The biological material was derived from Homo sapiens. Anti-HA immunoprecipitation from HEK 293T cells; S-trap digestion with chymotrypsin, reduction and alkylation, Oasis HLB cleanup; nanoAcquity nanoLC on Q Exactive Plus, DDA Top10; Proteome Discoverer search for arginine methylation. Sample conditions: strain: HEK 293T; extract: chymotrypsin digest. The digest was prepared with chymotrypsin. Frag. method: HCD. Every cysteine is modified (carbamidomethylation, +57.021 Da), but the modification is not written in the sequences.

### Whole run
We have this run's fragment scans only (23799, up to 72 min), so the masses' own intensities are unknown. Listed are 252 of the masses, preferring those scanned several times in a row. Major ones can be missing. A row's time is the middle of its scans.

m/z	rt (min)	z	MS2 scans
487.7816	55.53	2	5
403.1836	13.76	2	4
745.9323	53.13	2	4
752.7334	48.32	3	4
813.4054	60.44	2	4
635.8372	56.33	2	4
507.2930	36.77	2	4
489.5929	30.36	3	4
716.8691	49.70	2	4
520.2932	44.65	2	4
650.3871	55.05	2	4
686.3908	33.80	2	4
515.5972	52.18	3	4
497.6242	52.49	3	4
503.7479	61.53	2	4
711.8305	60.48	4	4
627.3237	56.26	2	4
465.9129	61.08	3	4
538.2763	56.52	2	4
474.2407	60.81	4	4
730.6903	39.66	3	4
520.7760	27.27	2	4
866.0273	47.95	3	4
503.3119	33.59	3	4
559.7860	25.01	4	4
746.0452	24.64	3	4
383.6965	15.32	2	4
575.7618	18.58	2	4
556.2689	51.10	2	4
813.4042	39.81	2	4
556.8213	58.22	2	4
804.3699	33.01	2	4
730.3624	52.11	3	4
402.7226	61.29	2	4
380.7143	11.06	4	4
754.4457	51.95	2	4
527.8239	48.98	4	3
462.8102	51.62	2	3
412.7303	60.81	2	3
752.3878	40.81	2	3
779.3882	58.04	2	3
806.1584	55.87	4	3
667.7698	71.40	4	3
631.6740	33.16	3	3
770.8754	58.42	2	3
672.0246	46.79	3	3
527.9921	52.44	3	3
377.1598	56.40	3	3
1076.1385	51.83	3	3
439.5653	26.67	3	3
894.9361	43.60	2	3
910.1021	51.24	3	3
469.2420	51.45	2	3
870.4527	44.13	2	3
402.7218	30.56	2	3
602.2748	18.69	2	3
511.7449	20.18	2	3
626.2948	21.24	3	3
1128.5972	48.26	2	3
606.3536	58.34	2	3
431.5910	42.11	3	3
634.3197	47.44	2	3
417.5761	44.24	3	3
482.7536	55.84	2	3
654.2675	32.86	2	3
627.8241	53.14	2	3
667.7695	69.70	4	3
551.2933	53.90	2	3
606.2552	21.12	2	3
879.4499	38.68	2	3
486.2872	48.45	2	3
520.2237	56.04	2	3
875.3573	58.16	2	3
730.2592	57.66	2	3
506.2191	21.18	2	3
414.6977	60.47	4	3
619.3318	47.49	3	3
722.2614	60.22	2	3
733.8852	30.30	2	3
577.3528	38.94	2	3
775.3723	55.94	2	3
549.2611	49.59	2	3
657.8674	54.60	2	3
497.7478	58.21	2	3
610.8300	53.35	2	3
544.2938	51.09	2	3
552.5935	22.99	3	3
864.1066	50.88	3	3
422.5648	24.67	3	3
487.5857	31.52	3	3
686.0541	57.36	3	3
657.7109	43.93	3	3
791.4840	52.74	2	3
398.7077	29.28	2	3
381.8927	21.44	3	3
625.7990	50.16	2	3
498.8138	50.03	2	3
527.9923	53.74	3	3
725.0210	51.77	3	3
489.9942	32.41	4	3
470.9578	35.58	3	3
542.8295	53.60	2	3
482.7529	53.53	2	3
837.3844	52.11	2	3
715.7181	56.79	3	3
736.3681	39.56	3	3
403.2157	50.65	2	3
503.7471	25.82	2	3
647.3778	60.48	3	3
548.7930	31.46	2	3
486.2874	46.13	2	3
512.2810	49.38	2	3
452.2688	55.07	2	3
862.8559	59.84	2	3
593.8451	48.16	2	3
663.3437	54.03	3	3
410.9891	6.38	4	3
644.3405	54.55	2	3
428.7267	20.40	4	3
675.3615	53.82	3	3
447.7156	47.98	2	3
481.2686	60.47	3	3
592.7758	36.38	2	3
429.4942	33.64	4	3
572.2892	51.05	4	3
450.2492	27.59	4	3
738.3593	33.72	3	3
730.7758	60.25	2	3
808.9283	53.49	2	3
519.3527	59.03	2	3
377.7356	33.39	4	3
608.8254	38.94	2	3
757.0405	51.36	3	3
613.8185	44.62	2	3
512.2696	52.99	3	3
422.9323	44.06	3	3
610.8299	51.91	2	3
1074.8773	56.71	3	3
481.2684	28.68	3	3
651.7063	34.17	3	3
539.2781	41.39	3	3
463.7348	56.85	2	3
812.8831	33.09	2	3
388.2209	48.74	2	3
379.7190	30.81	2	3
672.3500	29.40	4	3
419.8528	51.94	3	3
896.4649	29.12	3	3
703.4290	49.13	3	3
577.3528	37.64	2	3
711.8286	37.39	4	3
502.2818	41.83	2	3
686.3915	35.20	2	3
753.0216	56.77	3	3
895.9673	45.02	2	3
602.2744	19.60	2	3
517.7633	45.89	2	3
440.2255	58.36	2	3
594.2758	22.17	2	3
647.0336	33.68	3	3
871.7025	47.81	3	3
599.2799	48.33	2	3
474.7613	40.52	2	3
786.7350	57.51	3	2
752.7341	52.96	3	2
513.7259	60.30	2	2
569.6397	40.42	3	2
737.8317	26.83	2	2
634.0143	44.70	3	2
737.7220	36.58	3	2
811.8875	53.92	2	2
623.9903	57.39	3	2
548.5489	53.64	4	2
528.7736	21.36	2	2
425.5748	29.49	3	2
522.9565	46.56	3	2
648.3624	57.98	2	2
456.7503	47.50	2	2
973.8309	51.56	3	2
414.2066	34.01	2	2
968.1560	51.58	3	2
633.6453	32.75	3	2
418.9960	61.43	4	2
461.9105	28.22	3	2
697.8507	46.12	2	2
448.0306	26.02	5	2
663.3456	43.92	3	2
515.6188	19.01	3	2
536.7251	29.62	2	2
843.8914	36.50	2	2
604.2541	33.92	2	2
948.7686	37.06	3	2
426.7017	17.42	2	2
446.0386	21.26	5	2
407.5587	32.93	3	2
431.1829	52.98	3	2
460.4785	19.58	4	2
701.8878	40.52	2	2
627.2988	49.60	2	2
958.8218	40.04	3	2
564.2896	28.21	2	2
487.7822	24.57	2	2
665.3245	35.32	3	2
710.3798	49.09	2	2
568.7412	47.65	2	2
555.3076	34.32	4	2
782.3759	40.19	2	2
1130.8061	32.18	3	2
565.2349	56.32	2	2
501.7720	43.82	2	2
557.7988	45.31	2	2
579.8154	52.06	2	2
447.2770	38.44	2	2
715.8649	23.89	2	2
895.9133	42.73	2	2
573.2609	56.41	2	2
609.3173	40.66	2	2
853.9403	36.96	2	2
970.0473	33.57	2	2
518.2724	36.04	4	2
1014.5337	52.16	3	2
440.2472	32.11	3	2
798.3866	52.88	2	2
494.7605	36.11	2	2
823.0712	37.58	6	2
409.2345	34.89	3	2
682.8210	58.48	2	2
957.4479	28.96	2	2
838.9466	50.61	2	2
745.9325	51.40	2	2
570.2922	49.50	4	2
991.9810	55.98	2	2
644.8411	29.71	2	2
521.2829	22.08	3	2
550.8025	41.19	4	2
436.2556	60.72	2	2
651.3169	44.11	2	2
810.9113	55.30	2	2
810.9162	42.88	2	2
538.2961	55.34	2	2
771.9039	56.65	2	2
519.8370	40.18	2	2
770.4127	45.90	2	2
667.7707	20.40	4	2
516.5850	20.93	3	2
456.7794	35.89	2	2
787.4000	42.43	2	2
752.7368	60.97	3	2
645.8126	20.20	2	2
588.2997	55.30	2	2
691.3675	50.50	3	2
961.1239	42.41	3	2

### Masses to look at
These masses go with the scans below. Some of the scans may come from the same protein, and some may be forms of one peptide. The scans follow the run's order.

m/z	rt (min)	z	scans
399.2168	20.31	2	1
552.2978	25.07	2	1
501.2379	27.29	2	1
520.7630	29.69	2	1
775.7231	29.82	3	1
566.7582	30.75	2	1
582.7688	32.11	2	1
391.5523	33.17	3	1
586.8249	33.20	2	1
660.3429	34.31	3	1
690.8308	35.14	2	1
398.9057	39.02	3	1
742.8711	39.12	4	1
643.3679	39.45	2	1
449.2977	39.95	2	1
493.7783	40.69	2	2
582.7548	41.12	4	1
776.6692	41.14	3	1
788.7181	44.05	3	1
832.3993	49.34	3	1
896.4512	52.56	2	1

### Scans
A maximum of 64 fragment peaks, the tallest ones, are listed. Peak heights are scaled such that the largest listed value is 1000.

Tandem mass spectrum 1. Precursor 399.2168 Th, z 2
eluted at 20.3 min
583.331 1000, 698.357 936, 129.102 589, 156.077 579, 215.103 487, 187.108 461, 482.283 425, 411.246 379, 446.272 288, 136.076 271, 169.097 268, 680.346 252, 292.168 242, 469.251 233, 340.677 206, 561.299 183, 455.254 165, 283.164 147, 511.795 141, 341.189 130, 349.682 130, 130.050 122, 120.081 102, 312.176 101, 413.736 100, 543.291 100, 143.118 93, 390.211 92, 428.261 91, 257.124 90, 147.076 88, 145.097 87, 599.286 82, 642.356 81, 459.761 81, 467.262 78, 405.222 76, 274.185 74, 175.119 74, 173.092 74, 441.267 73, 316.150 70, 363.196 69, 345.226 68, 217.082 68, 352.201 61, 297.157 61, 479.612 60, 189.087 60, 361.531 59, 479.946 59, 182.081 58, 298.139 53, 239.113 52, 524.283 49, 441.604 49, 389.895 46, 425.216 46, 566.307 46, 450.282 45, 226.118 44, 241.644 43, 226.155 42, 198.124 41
Assignment: VDTAVRH
Reliability: 99%
Assigned peaks: internal TA-CO at 145.097 | y1 at 156.077 | internal TA at 173.092 | a2 at 187.108 | internal DT-CO at 189.087 | b2 at 215.103 | internal DT at 217.082 | y4²⁺ at 241.644 | y5-H2O²⁺ at 283.164 | y5²⁺ at 292.168 | b3-H2O at 298.139 | y2 at 312.176 | b3 at 316.150 | y6-H2O²⁺ at 340.677 | y6²⁺ at 349.682 | prec-H2O²⁺ at 390.211 | y3 at 411.246 | internal TAVR at 428.261 | y4 at 482.283 | y5-NH3 at 566.307 | y5 at 583.331 | b6 at 642.356 | y6-H2O at 680.346 | y6 at 698.357

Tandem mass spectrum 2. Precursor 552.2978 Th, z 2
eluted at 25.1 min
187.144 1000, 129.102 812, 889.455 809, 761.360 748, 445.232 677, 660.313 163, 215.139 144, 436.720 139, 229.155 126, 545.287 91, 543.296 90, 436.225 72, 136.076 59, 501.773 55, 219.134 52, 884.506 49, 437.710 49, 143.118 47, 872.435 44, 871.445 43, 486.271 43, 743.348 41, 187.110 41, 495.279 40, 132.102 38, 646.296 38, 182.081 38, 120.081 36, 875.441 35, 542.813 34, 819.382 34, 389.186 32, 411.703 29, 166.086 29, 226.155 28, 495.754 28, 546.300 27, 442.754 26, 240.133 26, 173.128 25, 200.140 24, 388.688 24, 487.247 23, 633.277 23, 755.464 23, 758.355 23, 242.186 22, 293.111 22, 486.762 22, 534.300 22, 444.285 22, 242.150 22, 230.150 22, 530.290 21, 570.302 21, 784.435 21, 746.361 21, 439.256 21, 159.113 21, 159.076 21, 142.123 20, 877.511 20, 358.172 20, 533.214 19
Assignment: TIKTDRCPL
Reliability: 99%
Assigned peaks: y1 at 132.102 | a2 at 187.144 | b2 at 215.139 | y2 at 229.155 | internal KT at 230.150 | internal IK at 242.186 | y3 at 389.186 | y7-H2O²⁺ at 436.225 | y7-NH3²⁺ at 436.720 | b4 at 444.285 | y7²⁺ at 445.232 | y8²⁺ at 501.773 | internal TDRC at 533.214 | prec-H2O²⁺ at 543.296 | y4 at 545.287 | y5 at 660.313 | y6-H2O at 743.348 | y6 at 761.360 | y7-H2O at 871.445 | y7-NH3 at 872.435 | b7 at 875.441 | y7 at 889.455

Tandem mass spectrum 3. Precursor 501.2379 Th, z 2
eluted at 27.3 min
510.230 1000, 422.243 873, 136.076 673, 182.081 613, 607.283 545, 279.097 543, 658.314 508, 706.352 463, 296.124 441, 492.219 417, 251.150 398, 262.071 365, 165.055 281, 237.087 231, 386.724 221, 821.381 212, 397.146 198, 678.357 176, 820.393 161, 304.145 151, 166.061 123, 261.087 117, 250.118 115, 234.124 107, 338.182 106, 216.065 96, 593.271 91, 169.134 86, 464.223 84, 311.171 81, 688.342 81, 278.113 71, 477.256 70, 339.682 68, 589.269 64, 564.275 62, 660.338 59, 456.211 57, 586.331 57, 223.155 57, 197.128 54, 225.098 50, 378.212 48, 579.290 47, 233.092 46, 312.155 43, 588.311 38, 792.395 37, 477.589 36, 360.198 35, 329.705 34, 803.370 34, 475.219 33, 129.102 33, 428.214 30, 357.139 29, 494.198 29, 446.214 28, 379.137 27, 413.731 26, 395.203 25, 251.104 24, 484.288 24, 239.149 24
Assignment: IHSGDPVNY
Reliability: 99%
Assigned peaks: Y immonium at 136.076 | internal PV-CO at 169.134 | y1 at 182.081 | internal PV at 197.128 | a2 at 223.155 | internal HS at 225.098 | b2 at 251.150 | y2-H2O at 278.113 | y2-NH3 at 279.097 | y2 at 296.124 | b6²⁺ at 304.145 | internal PVN at 311.171 | internal DPV at 312.155 | b3 at 338.182 | internal SGDP at 357.139 | b4 at 395.203 | internal HSGD at 397.146 | y4-NH3 at 475.219 | b5-H2O at 492.219 | b5 at 510.230 | a6 at 579.290 | b6-H2O at 589.269 | b6 at 607.283 | a7 at 678.357 | b7-H2O at 688.342 | b7 at 706.352 | a8 at 792.395 | b8-NH3 at 803.370 | b8 at 820.393

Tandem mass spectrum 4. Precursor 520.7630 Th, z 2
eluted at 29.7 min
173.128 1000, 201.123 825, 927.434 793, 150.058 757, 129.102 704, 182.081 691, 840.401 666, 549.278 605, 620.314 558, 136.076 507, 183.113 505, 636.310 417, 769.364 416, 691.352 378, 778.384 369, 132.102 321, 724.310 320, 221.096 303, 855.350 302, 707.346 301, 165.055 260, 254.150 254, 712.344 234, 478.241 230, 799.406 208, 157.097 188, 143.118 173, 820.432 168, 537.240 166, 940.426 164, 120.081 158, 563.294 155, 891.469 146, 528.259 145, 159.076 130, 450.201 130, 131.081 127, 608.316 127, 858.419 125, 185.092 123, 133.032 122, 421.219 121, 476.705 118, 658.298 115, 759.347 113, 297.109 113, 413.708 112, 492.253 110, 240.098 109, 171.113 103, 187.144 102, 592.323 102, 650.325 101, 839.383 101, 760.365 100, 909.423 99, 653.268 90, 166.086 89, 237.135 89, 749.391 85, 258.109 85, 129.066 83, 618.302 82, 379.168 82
Assignment: ISAGPSHVAAM
Reliability: 90%
Assigned peaks: y1 at 150.058 | a2 at 173.128 | b2-H2O at 183.113 | b2 at 201.123 | y2 at 221.096 | b3-H2O at 254.150 | internal PSHV at 421.219 | internal PSHVA at 492.253 | y5 at 528.259 | internal PSHVAA at 563.294 | b7 at 650.325 | y7 at 712.344 | b8 at 749.391 | y8 at 769.364 | b9 at 820.432 | y9 at 840.401 | b10 at 891.469 | y10-H2O at 909.423 | y10 at 927.434

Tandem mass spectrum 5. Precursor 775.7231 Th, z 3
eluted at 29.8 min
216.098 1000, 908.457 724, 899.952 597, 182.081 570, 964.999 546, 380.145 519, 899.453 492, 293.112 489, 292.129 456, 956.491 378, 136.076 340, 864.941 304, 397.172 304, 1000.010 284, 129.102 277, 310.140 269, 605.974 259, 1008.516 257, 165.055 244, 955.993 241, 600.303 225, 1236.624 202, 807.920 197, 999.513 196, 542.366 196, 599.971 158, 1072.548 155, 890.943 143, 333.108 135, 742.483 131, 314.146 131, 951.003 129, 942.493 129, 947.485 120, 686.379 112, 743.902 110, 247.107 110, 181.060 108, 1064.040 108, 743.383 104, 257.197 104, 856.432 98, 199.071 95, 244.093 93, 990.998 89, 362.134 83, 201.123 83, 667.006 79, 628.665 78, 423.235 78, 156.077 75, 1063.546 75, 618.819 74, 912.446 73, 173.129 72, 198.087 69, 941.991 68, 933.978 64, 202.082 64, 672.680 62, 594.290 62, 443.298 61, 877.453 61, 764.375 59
Assignment: KKSVVSLKNEEENENSISQY
Reliability: 99%
Assigned peaks: b2²⁺ at 129.102 | Y immonium at 136.076 | internal SL-CO at 173.129 | y1 at 182.081 | internal SQ-H2O at 198.087 | internal SL at 201.123 | internal NS at 202.082 | internal SQ at 216.098 | internal NE at 244.093 | b2 at 257.197 | y2-H2O at 292.129 | y2-NH3 at 293.112 | y2 at 310.140 | y3-NH3 at 380.145 | y3 at 397.172 | b4 at 443.298 | b5 at 542.366 | b12²⁺ at 686.379 | b7 at 742.483 | b14²⁺ at 807.920 | b15-NH3²⁺ at 856.432 | b15²⁺ at 864.941 | b16-H2O²⁺ at 899.453 | b16-NH3²⁺ at 899.952 | b16²⁺ at 908.457 | b17-H2O²⁺ at 955.993 | b17-NH3²⁺ at 956.491 | b17²⁺ at 964.999 | b18-H2O²⁺ at 999.513 | b18-NH3²⁺ at 1000.010 | b18²⁺ at 1008.516 | b19-H2O²⁺ at 1063.546 | b19-NH3²⁺ at 1064.040 | b19²⁺ at 1072.548

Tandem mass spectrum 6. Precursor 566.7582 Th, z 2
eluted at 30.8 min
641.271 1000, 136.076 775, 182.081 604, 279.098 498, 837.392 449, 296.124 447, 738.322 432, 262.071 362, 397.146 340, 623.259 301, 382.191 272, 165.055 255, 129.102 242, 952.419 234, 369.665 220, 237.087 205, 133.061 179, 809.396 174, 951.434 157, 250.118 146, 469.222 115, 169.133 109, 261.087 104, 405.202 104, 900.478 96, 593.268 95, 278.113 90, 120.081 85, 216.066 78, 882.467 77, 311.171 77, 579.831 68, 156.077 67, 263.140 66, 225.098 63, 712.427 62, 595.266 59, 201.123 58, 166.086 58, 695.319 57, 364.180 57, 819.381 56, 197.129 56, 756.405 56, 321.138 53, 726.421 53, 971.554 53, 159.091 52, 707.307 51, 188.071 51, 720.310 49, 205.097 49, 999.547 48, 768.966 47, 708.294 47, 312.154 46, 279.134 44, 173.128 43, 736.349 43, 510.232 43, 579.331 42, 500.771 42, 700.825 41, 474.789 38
Compared with scan 3, this peptide measures about 131.04 Da heavier. The peaks in common include that scan's y1 and y2. Shifted by that mass, divided by the ion's charge: that scan's b2 to 382.191 (b3 here), b3 to 469.222 (b4 here), b5 to 641.271 (b6 here), b6 to 738.322 (b7 here), b6²⁺ to 369.665 (b7²⁺ here).
Assignment: MIHSGDPVNY
Reliability: 99%
Assigned peaks: Y immonium at 136.076 | internal PV-CO at 169.133 | y1 at 182.081 | internal PV at 197.129 | internal HS at 225.098 | y2-H2O at 278.113 | y2-NH3 at 279.098 | y2 at 296.124 | internal PVN at 311.171 | internal DPV at 312.154 | b6²⁺ at 321.138 | b3-H2O at 364.180 | b7²⁺ at 369.665 | b3 at 382.191 | internal HSGD at 397.146 | b4 at 469.222 | b6-H2O at 623.259 | b6 at 641.271 | b7-H2O at 720.310 | b7 at 738.322 | a8 at 809.396 | b8-H2O at 819.381 | b8 at 837.392 | b9 at 951.434

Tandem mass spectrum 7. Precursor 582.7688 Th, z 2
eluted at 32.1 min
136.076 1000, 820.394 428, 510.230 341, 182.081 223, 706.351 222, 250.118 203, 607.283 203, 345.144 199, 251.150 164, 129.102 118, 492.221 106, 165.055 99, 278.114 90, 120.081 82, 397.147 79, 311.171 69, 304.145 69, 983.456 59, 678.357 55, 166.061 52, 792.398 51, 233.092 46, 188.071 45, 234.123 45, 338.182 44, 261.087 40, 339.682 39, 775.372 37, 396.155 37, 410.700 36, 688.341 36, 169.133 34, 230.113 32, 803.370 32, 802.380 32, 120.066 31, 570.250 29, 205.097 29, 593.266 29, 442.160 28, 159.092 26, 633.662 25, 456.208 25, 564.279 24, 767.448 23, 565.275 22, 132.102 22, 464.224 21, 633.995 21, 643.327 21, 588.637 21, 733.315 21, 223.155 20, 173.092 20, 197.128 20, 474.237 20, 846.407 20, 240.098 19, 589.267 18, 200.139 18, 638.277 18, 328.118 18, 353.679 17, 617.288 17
Compared with scan 3, the neutral mass is about 163.06 Da heavier. Recurring here: that scan's b2, b3, b5, b6, b6²⁺, b7, b8 and y1.
Assignment: IHSGDPVNYY
Reliability: 99%
Assigned peaks: Y immonium at 136.076 | internal PV-CO at 169.133 | y1 at 182.081 | internal PV at 197.128 | a2 at 223.155 | internal NY-CO at 250.118 | b2 at 251.150 | internal NY at 278.114 | b6²⁺ at 304.145 | internal PVN at 311.171 | b3 at 338.182 | y2 at 345.144 | b7²⁺ at 353.679 | internal HSGD at 397.147 | b8²⁺ at 410.700 | y3-NH3 at 442.160 | internal PVNY at 474.237 | b5-H2O at 492.221 | b5 at 510.230 | b6-H2O at 589.267 | b6 at 607.283 | y5-NH3 at 638.277 | a7 at 678.357 | b7-H2O at 688.341 | b7 at 706.351 | a8 at 792.398 | b8-H2O at 802.380 | b8-NH3 at 803.370 | b8 at 820.394 | b9 at 983.456

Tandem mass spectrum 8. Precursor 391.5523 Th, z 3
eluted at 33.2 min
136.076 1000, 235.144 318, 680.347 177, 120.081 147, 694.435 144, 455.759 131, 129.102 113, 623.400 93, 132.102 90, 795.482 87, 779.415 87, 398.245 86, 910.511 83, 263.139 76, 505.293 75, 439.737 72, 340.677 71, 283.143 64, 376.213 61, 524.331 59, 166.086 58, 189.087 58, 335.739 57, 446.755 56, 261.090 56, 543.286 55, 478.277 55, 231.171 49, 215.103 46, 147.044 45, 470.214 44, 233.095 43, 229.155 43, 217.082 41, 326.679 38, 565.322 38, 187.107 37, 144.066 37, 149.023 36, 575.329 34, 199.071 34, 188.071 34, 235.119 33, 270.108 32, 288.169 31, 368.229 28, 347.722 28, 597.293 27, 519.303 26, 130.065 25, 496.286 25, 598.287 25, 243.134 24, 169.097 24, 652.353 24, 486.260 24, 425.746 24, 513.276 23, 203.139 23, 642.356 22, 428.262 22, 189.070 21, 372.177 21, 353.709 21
Assignment: YVDTAVRHVL
Reliability: 99%
Assigned peaks: y1 at 132.102 | Y immonium at 136.076 | internal VD-CO at 187.107 | internal DT-CO at 189.087 | internal DT-H2O at 199.071 | internal VD at 215.103 | internal DT at 217.082 | y2 at 231.171 | a2 at 235.144 | b2 at 263.139 | y6²⁺ at 347.722 | y3 at 368.229 | y7²⁺ at 398.245 | internal TAVR at 428.262 | y8-H2O²⁺ at 446.755 | y8²⁺ at 455.759 | y9-H2O²⁺ at 496.286 | y9²⁺ at 505.293 | y4 at 524.331 | y5 at 623.400 | y6 at 694.435 | y7 at 795.482 | y8 at 910.511

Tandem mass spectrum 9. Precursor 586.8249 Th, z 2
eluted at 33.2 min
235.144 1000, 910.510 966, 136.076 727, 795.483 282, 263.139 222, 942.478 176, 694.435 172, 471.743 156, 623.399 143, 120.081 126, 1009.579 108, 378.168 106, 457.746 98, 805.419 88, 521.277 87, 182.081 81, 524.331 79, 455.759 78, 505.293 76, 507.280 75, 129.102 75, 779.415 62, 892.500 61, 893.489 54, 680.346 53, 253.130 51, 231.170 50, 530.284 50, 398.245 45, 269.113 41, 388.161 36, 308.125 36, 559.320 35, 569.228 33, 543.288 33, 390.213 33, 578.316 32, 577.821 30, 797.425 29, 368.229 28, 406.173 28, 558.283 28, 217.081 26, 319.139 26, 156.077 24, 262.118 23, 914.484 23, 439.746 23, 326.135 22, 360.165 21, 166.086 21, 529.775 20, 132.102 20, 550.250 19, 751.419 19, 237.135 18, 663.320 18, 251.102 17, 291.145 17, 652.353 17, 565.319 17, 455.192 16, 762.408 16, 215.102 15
The same neutral mass as scan 8, in a different charge state and at about the same time. The peaks in common include that scan's y4, y5, y6, y7, y7²⁺, y8, y8²⁺ and y9²⁺.
Assignment: YVDTAVRHVL
Reliability: 99%
Assigned peaks: y1 at 132.102 | Y immonium at 136.076 | internal VD at 215.102 | internal DT at 217.081 | y2 at 231.170 | a2 at 235.144 | internal HV at 237.135 | b2 at 263.139 | y3 at 368.229 | b3 at 378.168 | y7²⁺ at 398.245 | y8²⁺ at 455.759 | b8²⁺ at 471.743 | y9²⁺ at 505.293 | b9²⁺ at 521.277 | y4 at 524.331 | b5 at 550.250 | prec-H2O²⁺ at 577.821 | prec-NH3²⁺ at 578.316 | y5 at 623.399 | y6 at 694.435 | y7 at 795.483 | b7 at 805.419 | y8-H2O at 892.500 | y8-NH3 at 893.489 | y8 at 910.510 | a8 at 914.484 | b8 at 942.478 | y9 at 1009.579

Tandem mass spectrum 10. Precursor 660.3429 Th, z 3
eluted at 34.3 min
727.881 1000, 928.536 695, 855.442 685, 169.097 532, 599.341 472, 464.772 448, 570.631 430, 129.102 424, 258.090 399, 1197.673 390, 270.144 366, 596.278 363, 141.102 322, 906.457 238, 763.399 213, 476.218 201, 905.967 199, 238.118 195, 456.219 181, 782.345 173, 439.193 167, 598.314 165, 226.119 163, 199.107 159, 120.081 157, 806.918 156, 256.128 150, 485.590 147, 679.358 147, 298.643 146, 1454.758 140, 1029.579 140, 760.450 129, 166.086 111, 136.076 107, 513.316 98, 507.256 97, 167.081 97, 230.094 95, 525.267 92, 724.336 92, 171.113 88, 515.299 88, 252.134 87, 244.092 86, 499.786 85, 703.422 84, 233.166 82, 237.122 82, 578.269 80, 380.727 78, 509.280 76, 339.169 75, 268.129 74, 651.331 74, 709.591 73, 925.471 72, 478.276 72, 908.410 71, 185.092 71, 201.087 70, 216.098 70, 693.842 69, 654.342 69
Assignment: APTPSAPCPATPAGPKGRVF
Reliability: 99%
Assigned peaks: F immonium at 120.081 | a2 at 141.102 | y1 at 166.086 | internal PS-H2O at 167.081 | b2 at 169.097 | internal PT-CO at 171.113 | internal PS at 185.092 | internal PT at 199.107 | internal PAG at 226.119 | internal PC-CO at 230.094 | internal PSA-H2O at 238.118 | b3-H2O at 252.134 | internal PSA at 256.128 | internal PC at 258.090 | b3 at 270.144 | y7²⁺ at 380.727 | y9²⁺ at 464.772 | y4 at 478.276 | b6-H2O at 507.256 | y10²⁺ at 515.299 | b6 at 525.267 | y17³⁺ at 570.631 | y12²⁺ at 599.341 | prec-H2O³⁺ at 654.342 | y13²⁺ at 679.358 | y6 at 703.422 | y14²⁺ at 727.881 | y7 at 760.450 | y15²⁺ at 763.399 | b8 at 782.345 | y16²⁺ at 806.918 | y17²⁺ at 855.442 | y18²⁺ at 905.967 | y9 at 928.536 | y10 at 1029.579 | y12 at 1197.673 | y14 at 1454.758

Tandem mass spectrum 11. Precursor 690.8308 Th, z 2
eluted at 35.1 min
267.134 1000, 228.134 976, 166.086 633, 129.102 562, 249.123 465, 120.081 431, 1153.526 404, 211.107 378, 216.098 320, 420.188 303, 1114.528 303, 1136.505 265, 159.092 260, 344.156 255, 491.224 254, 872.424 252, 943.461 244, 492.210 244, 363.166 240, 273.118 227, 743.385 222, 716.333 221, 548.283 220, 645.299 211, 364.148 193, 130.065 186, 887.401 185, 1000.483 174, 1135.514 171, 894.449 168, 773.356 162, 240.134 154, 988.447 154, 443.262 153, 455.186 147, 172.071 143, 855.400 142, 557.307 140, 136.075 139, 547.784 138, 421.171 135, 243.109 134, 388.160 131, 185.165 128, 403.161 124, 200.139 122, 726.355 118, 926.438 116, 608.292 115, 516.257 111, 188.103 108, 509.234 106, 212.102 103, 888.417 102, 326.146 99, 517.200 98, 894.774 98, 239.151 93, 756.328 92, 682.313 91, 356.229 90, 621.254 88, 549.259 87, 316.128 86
Assignment: VQKSNWEAGNTF
Reliability: 99%
Assigned peaks: F immonium at 120.081 | W immonium at 159.092 | y1 at 166.086 | internal GN at 172.071 | internal NT-CO at 188.103 | a2 at 200.139 | b2-NH3 at 211.107 | internal NT at 216.098 | b2 at 228.134 | internal AGN at 243.109 | y2-H2O at 249.123 | y2 at 267.134 | internal GNT at 273.118 | internal WE at 316.128 | internal AGNT at 344.156 | b3 at 356.229 | y3-H2O at 363.166 | y3-NH3 at 364.148 | internal SNW at 388.160 | y4-H2O at 420.188 | y4-NH3 at 421.171 | b4 at 443.262 | y5-H2O at 491.224 | y5-NH3 at 492.210 | y5 at 509.234 | internal KSNW at 516.257 | internal SNWE at 517.200 | b10-NH3²⁺ at 549.259 | b5 at 557.307 | b11²⁺ at 608.292 | y6-NH3 at 621.254 | prec-NH3²⁺ at 682.313 | b6-NH3 at 726.355 | b6 at 743.385 | b7-NH3 at 855.400 | b7 at 872.424 | b8-NH3 at 926.438 | b8 at 943.461 | b9 at 1000.483 | b10 at 1114.528 | y10-H2O at 1135.514 | y10-NH3 at 1136.505 | y10 at 1153.526

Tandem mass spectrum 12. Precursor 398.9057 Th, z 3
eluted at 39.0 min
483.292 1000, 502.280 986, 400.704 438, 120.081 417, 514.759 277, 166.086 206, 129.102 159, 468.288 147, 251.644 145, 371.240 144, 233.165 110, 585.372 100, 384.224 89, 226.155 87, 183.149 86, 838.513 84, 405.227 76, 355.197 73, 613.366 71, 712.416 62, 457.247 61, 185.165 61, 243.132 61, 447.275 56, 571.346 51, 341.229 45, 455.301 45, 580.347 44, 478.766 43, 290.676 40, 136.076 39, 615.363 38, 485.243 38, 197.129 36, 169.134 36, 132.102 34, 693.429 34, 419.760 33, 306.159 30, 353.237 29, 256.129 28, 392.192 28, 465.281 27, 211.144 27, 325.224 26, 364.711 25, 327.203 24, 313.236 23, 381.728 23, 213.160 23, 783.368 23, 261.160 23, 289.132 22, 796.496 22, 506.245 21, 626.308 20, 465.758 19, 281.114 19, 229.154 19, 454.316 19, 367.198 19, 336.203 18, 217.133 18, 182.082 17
Assignment: KPSAVPLPVRM
Reliability: 99%
Assigned peaks: internal VP-CO at 169.134 | internal PL-CO at 183.149 | internal VP at 197.129 | internal PL at 211.144 | b2 at 226.155 | y4-NH3²⁺ at 243.132 | y4²⁺ at 251.644 | internal PSA at 256.129 | y2-NH3 at 289.132 | b6²⁺ at 290.676 | y2 at 306.159 | internal PSAV at 355.197 | b4-NH3 at 367.198 | b4 at 384.224 | y3 at 405.227 | b5-H2O at 465.281 | b5 at 483.292 | y4 at 502.280 | b6 at 580.347 | y5 at 615.363 | b7 at 693.429 | y6 at 712.416

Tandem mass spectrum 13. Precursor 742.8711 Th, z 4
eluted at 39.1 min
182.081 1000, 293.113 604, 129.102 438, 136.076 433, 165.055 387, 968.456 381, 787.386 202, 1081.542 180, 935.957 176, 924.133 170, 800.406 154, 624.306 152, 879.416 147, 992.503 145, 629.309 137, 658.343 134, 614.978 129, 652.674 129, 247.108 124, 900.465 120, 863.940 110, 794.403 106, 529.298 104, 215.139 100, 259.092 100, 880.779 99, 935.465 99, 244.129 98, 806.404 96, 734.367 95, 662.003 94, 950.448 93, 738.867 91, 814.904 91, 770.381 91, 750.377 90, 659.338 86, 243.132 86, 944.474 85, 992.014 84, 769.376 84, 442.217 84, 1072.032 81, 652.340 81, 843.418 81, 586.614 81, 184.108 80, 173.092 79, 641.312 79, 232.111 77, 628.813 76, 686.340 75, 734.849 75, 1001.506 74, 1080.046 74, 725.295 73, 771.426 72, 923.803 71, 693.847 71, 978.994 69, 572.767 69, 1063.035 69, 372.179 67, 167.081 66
Assignment: QMKAAEKNMEINKEELLGTKEIEEY
Reliability: 60%
Assigned peaks: Y immonium at 136.076 | y1 at 182.081 | internal EI-CO at 215.139 | a2 at 232.111 | internal EI at 243.132 | internal EE at 259.092 | y2-H2O at 293.113 | internal EEL at 372.179 | b11-H2O²⁺ at 628.813 | b6-H2O at 641.312 | b13-NH3²⁺ at 750.377 | b7-NH3 at 770.381 | b15-NH3²⁺ at 879.416 | b16-H2O²⁺ at 935.465 | b16-NH3²⁺ at 935.957 | b16²⁺ at 944.474 | y8-H2O at 950.448 | y8 at 968.456 | b17-H2O²⁺ at 992.014 | b17-NH3²⁺ at 992.503 | b19²⁺ at 1080.046 | y9 at 1081.542

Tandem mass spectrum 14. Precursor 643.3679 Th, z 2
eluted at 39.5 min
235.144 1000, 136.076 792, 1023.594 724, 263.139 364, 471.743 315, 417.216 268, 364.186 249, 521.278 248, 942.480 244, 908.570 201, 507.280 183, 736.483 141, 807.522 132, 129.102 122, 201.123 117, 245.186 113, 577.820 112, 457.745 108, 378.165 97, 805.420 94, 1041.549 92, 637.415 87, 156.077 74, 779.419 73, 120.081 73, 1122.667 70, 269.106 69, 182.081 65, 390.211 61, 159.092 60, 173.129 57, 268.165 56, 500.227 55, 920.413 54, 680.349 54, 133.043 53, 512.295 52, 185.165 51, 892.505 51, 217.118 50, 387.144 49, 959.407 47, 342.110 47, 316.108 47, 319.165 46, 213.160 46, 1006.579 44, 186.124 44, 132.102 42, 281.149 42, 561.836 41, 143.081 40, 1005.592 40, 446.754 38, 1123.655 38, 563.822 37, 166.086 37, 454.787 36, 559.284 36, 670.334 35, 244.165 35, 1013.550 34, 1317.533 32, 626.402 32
Relative to scan 9, the neutral mass is about 113.09 Da heavier. Recurring here: scan 9's b2, b3, b7, b8, b8²⁺, b9²⁺ and y1. Shifted by that mass, divided by the ion's charge: scan 9's y4 to 637.415 (y5 here), y5 to 736.483 (y6 here), y6 to 807.522 (y7 here), y7 to 908.570 (y8 here), y7²⁺ to 454.787 (y8²⁺ here).
Assignment: YVDTAVRHVLL
Reliability: 99%
Assigned peaks: y1 at 132.102 | Y immonium at 136.076 | internal VL-CO at 185.165 | internal VL at 213.160 | a2 at 235.144 | y2 at 245.186 | b2 at 263.139 | b3 at 378.165 | y8²⁺ at 454.787 | b8²⁺ at 471.743 | b9²⁺ at 521.278 | y10²⁺ at 561.836 | b10²⁺ at 577.820 | y5 at 637.415 | y6 at 736.483 | b7 at 805.420 | y7 at 807.522 | y8 at 908.570 | b8 at 942.480 | y9-H2O at 1005.592 | a9 at 1013.550 | y9 at 1023.594 | b9 at 1041.549 | y10 at 1122.667

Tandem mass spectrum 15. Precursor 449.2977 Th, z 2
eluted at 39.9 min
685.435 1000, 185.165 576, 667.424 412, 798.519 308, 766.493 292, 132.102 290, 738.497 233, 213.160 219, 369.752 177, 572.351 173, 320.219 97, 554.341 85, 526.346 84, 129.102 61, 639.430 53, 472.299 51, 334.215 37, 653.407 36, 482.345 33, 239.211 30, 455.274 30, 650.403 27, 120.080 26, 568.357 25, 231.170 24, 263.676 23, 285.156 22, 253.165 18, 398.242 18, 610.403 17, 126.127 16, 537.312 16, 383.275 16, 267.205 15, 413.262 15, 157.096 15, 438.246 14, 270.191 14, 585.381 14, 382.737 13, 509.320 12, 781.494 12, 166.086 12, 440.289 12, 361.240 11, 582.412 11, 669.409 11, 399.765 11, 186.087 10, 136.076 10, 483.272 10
Assignment: VLLRQGVL
Reliability: 99%
Assigned peaks: internal GV-CO at 129.102 | y1 at 132.102 | internal GV at 157.096 | a2 at 185.165 | internal QG at 186.087 | b2 at 213.160 | y2 at 231.170 | internal LR at 270.191 | internal QGV at 285.156 | b6²⁺ at 334.215 | internal LLR at 383.275 | y4-H2O at 398.242 | y7²⁺ at 399.765 | prec-H2O²⁺ at 440.289 | internal LRQG at 455.274 | b4 at 482.345 | y5 at 572.351 | a5 at 582.412 | b5 at 610.403 | a6 at 639.430 | b6-NH3 at 650.403 | b6 at 667.424 | y6 at 685.435 | a7 at 738.497 | b7 at 766.493 | y7-NH3 at 781.494 | y7 at 798.519

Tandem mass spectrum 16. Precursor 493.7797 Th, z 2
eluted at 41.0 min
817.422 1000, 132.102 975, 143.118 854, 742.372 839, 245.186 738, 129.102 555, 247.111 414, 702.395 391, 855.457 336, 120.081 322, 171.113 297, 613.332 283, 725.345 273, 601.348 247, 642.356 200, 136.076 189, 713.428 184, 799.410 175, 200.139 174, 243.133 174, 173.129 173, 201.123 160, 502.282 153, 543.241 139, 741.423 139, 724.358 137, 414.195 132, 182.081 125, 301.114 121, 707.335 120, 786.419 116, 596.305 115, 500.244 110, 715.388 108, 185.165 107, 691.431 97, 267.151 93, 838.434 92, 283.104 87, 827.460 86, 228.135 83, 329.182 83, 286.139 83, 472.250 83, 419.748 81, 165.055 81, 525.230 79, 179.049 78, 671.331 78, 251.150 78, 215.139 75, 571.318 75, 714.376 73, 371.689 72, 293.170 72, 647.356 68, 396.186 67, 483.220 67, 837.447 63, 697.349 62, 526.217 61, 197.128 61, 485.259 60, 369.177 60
Assignment: AKEGNLELL
Reliability: 95%
Assigned peaks: y1 at 132.102 | b2 at 200.139 | y2 at 245.186 | internal EGN-H2O at 283.104 | internal EGN at 301.114 | b3 at 329.182 | b4-NH3 at 369.177 | b7²⁺ at 371.689 | internal EGNL at 414.195 | a5 at 472.250 | b5-NH3 at 483.220 | b5 at 500.244 | b6-NH3 at 596.305 | b6 at 613.332 | a7 at 714.376 | b7-H2O at 724.358 | b7-NH3 at 725.345 | b7 at 742.372 | a8 at 827.460 | b8-H2O at 837.447 | b8-NH3 at 838.434 | b8 at 855.457

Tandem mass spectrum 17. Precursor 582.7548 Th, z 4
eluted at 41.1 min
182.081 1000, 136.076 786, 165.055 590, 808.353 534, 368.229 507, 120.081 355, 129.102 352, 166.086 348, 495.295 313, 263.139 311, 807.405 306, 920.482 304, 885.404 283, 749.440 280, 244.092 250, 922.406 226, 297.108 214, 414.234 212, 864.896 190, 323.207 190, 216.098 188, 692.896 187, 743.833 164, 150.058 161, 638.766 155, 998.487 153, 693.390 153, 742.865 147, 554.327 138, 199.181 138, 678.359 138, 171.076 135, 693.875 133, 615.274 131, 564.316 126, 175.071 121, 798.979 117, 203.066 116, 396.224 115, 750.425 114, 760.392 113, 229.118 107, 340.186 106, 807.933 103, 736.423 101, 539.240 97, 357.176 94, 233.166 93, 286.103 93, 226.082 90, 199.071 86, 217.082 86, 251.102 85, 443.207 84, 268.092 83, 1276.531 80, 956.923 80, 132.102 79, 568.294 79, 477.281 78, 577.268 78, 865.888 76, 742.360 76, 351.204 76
Assignment: DSDEKCEKHFPIEIDSTDY
Reliability: 90%
Assigned peaks: F immonium at 120.081 | Y immonium at 136.076 | a2 at 175.071 | y1 at 182.081 | b2 at 203.066 | y2 at 297.108 | internal PIE at 340.186 | b13³⁺ at 539.240 | internal PIEID at 568.294 | b15³⁺ at 615.274 | b10²⁺ at 638.766 | b12²⁺ at 743.833 | b13²⁺ at 808.353 | b14²⁺ at 864.896 | b15²⁺ at 922.406 | b16-H2O²⁺ at 956.923 | b10 at 1276.531

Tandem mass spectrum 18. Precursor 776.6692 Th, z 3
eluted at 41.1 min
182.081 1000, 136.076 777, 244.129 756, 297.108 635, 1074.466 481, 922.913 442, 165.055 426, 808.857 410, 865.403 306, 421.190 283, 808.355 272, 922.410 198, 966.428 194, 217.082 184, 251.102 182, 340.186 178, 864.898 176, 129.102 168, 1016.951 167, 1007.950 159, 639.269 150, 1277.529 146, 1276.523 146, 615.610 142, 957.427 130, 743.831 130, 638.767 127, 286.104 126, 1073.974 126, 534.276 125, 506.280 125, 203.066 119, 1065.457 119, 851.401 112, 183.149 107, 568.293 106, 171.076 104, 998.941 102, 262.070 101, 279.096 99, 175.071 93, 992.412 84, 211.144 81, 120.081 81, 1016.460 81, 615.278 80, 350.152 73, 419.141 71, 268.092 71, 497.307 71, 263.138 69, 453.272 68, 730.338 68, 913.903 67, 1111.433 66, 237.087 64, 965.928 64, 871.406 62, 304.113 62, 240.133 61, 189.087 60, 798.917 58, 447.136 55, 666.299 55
Same neutral mass as scan 17, in a different charge state and at about the same time. Shared peaks include that scan's b10, b10²⁺, b12²⁺, b13²⁺, b14²⁺, b15²⁺, y1 and y2.
Assignment: DSDEKCEKHFPIEIDSTDY
Reliability: 99%
Assigned peaks: F immonium at 120.081 | Y immonium at 136.076 | internal ST-H2O at 171.076 | a2 at 175.071 | y1 at 182.081 | internal PI-CO at 183.149 | internal ST at 189.087 | b2 at 203.066 | internal PI at 211.144 | internal TD at 217.082 | y2-H2O at 279.096 | internal DST-H2O at 286.104 | y2 at 297.108 | internal DST at 304.113 | internal PIE at 340.186 | a4 at 419.141 | b4 at 447.136 | internal PIEI at 453.272 | b10²⁺ at 638.767 | b10²⁺ isotope at 639.269 | b12²⁺ at 743.831 | b13²⁺ at 808.355 | b13²⁺ isotope at 808.857 | b14²⁺ at 864.898 | b14²⁺ isotope at 865.403 | b15-NH3²⁺ at 913.903 | b15²⁺ at 922.410 | b16²⁺ at 965.928 | b17²⁺ at 1016.460 | b18-NH3²⁺ at 1065.457 | b18²⁺ at 1073.974 | b10 at 1276.523 | b10 isotope at 1277.529

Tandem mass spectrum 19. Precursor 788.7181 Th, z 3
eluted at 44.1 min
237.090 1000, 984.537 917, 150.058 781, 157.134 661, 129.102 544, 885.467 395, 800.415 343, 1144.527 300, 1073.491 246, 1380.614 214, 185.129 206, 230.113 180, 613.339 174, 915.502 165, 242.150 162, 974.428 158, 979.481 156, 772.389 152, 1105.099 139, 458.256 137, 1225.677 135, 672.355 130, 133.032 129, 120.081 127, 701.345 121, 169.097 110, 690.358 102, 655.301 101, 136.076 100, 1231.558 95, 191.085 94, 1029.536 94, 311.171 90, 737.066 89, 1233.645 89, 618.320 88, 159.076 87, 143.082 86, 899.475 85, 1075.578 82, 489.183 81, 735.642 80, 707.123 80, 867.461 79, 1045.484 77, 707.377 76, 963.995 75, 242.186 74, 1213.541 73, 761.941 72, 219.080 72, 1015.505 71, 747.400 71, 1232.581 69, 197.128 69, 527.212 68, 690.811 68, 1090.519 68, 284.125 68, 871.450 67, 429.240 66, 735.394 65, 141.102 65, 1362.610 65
Assignment: AIGASEDKLVPADNEKGFDVASM
Reliability: 90%
Assigned peaks: F immonium at 120.081 | internal PA-CO at 141.102 | y1 at 150.058 | a2 at 157.134 | internal AS at 159.076 | internal PA at 169.097 | b2 at 185.129 | internal VP at 197.128 | y2-H2O at 219.080 | y2 at 237.090 | b3 at 242.150 | internal KL at 242.186 | internal PAD at 284.125 | internal PADNE at 527.212 | internal PADNEK at 655.301 | y13²⁺ at 690.811 | b8 at 772.389 | b9-H2O at 867.461 | b9 at 885.467 | b19²⁺ at 979.481 | b10 at 984.537 | y21²⁺ at 1090.519 | y13-H2O at 1362.610 | y13 at 1380.614

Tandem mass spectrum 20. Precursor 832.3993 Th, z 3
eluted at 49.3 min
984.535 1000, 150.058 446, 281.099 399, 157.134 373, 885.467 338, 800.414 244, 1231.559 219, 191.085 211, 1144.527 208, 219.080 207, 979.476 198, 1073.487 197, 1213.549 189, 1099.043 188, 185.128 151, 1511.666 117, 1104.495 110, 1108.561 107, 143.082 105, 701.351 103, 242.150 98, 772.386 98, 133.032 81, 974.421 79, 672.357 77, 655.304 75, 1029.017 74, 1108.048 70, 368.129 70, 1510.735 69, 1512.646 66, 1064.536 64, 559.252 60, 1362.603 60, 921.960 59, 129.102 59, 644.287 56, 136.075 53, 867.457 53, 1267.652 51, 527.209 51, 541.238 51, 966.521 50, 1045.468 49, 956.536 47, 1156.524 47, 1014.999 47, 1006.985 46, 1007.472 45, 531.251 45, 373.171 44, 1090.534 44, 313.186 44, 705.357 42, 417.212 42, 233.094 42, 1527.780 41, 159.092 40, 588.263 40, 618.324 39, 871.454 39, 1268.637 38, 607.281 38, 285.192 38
Relative to scan 19, the neutral mass is about 131.04 Da heavier. Recurring here: scan 19's b2, b3, b8, b9, b10, b19²⁺ and y1. Moved by the same mass: scan 19's y2 to 368.129 (y3 here).
Assignment: AIGASEDKLVPADNEKGFDVASMM
Reliability: 99%
Assigned peaks: y1 at 150.058 | a2 at 157.134 | b2 at 185.128 | internal SM-CO at 191.085 | internal SM at 219.080 | b3 at 242.150 | y2 at 281.099 | a4 at 285.192 | b4 at 313.186 | y3 at 368.129 | internal EDK at 373.171 | internal PADNE at 527.209 | b7 at 644.287 | internal PADNEK at 655.304 | b8 at 772.386 | b9-H2O at 867.457 | b9 at 885.467 | b18²⁺ at 921.960 | a10 at 956.536 | b10-H2O at 966.521 | b19²⁺ at 979.476 | b10 at 984.535 | b20²⁺ at 1029.017 | b21²⁺ at 1064.536 | b22-H2O²⁺ at 1099.043 | b22²⁺ at 1108.048 | b13 at 1267.652 | b15 at 1510.735

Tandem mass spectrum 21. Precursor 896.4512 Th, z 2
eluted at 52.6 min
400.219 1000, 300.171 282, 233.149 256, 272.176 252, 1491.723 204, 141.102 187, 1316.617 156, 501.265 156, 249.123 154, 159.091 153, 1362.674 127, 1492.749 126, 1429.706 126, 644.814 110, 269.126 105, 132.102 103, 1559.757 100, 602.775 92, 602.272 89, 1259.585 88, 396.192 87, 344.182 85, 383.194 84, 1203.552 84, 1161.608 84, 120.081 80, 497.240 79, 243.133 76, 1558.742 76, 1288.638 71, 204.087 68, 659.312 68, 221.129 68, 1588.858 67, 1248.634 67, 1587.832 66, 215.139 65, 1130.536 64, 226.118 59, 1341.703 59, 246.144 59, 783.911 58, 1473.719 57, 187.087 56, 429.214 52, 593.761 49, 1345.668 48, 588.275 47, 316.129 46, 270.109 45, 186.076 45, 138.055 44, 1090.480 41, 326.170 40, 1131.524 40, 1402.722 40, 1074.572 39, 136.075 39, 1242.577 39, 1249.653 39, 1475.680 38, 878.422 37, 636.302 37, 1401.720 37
Assignment: IWENSSSERNILETL picked at isotope +1
Reliability: 99%
Assigned peaks: y1 at 132.102 | W immonium at 159.091 | y2-H2O at 215.139 | y2 at 233.149 | a2 at 272.176 | b2 at 300.171 | y3-H2O at 344.182 | b3 at 429.214 | b10-NH3²⁺ at 593.761 | b10²⁺ at 602.272 | b10²⁺ isotope at 602.775 | y9 at 1074.572 | y10 at 1161.608 | b10 at 1203.552 | y11 at 1248.634 | b11 at 1316.617 | y12-NH3 at 1345.668 | y12 at 1362.674 | b12 at 1429.706 | y13-H2O at 1473.719 | y13 at 1491.723 | b13 at 1558.742 | b13 isotope at 1559.757

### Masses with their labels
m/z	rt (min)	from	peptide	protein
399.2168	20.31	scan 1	VDTAVRH	RPS3
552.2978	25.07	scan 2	TIKTDRCPL	MRPS35
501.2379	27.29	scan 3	IHSGDPVNY	RPS3
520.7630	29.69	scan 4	ISAGPSHVAAM	-
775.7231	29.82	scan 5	KKSVVSLKNEEENENSISQY	MRPS35
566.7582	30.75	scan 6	MIHSGDPVNY	RPS3
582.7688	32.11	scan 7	IHSGDPVNYY	RPS3
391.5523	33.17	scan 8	YVDTAVRHVL	RPS3
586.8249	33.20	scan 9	YVDTAVRHVL	RPS3
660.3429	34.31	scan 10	APTPSAPCPATPAGPKGRVF	DLAT
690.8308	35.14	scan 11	VQKSNWEAGNTF	-
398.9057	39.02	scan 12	KPSAVPLPVRM	MRPS35
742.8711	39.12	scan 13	QMKAAEKNMEINKEELLGTKEIEEY (uncertain)	MRPS35, if the peptide is right
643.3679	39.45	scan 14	YVDTAVRHVLL	RPS3
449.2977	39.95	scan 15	VLLRQGVL	RPS3
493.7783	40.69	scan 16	AKEGNLELL	MRPS35
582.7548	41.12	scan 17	DSDEKCEKHFPIEIDSTDY	MRPS35
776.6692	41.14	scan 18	DSDEKCEKHFPIEIDSTDY	MRPS35
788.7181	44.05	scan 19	AIGASEDKLVPADNEKGFDVASM	DLAT
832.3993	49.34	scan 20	AIGASEDKLVPADNEKGFDVASMM	DLAT
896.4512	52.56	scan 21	IWENSSSERNILETL picked at isotope +1	MRPS35

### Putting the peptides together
- Scans 1, 3, 6, 7, 8, 9, 14 and 15: 7 peptides of Small ribosomal subunit protein uS3 (RPS3, P23396). These scans cover residues 157-182 of its 243 residues.
- Scans 2, 5, 12, 16, 17, 18 and 21: 6 peptides of Small ribosomal subunit protein mS35 (MRPS35, P82673). These scans cover residues 77-87, 98-106, 138-156, 206-214, 252-266 and 293-312 of its 323 residues. Scan 13 may belong here too.
- Scans 10, 19 and 20: 3 peptides of Dihydrolipoyllysine-residue acetyltransferase component of pyruvate dehydrogenase complex, mitochondrial (DLAT, P10515). These scans cover residues 337-356 and 589-612 of its 647 residues.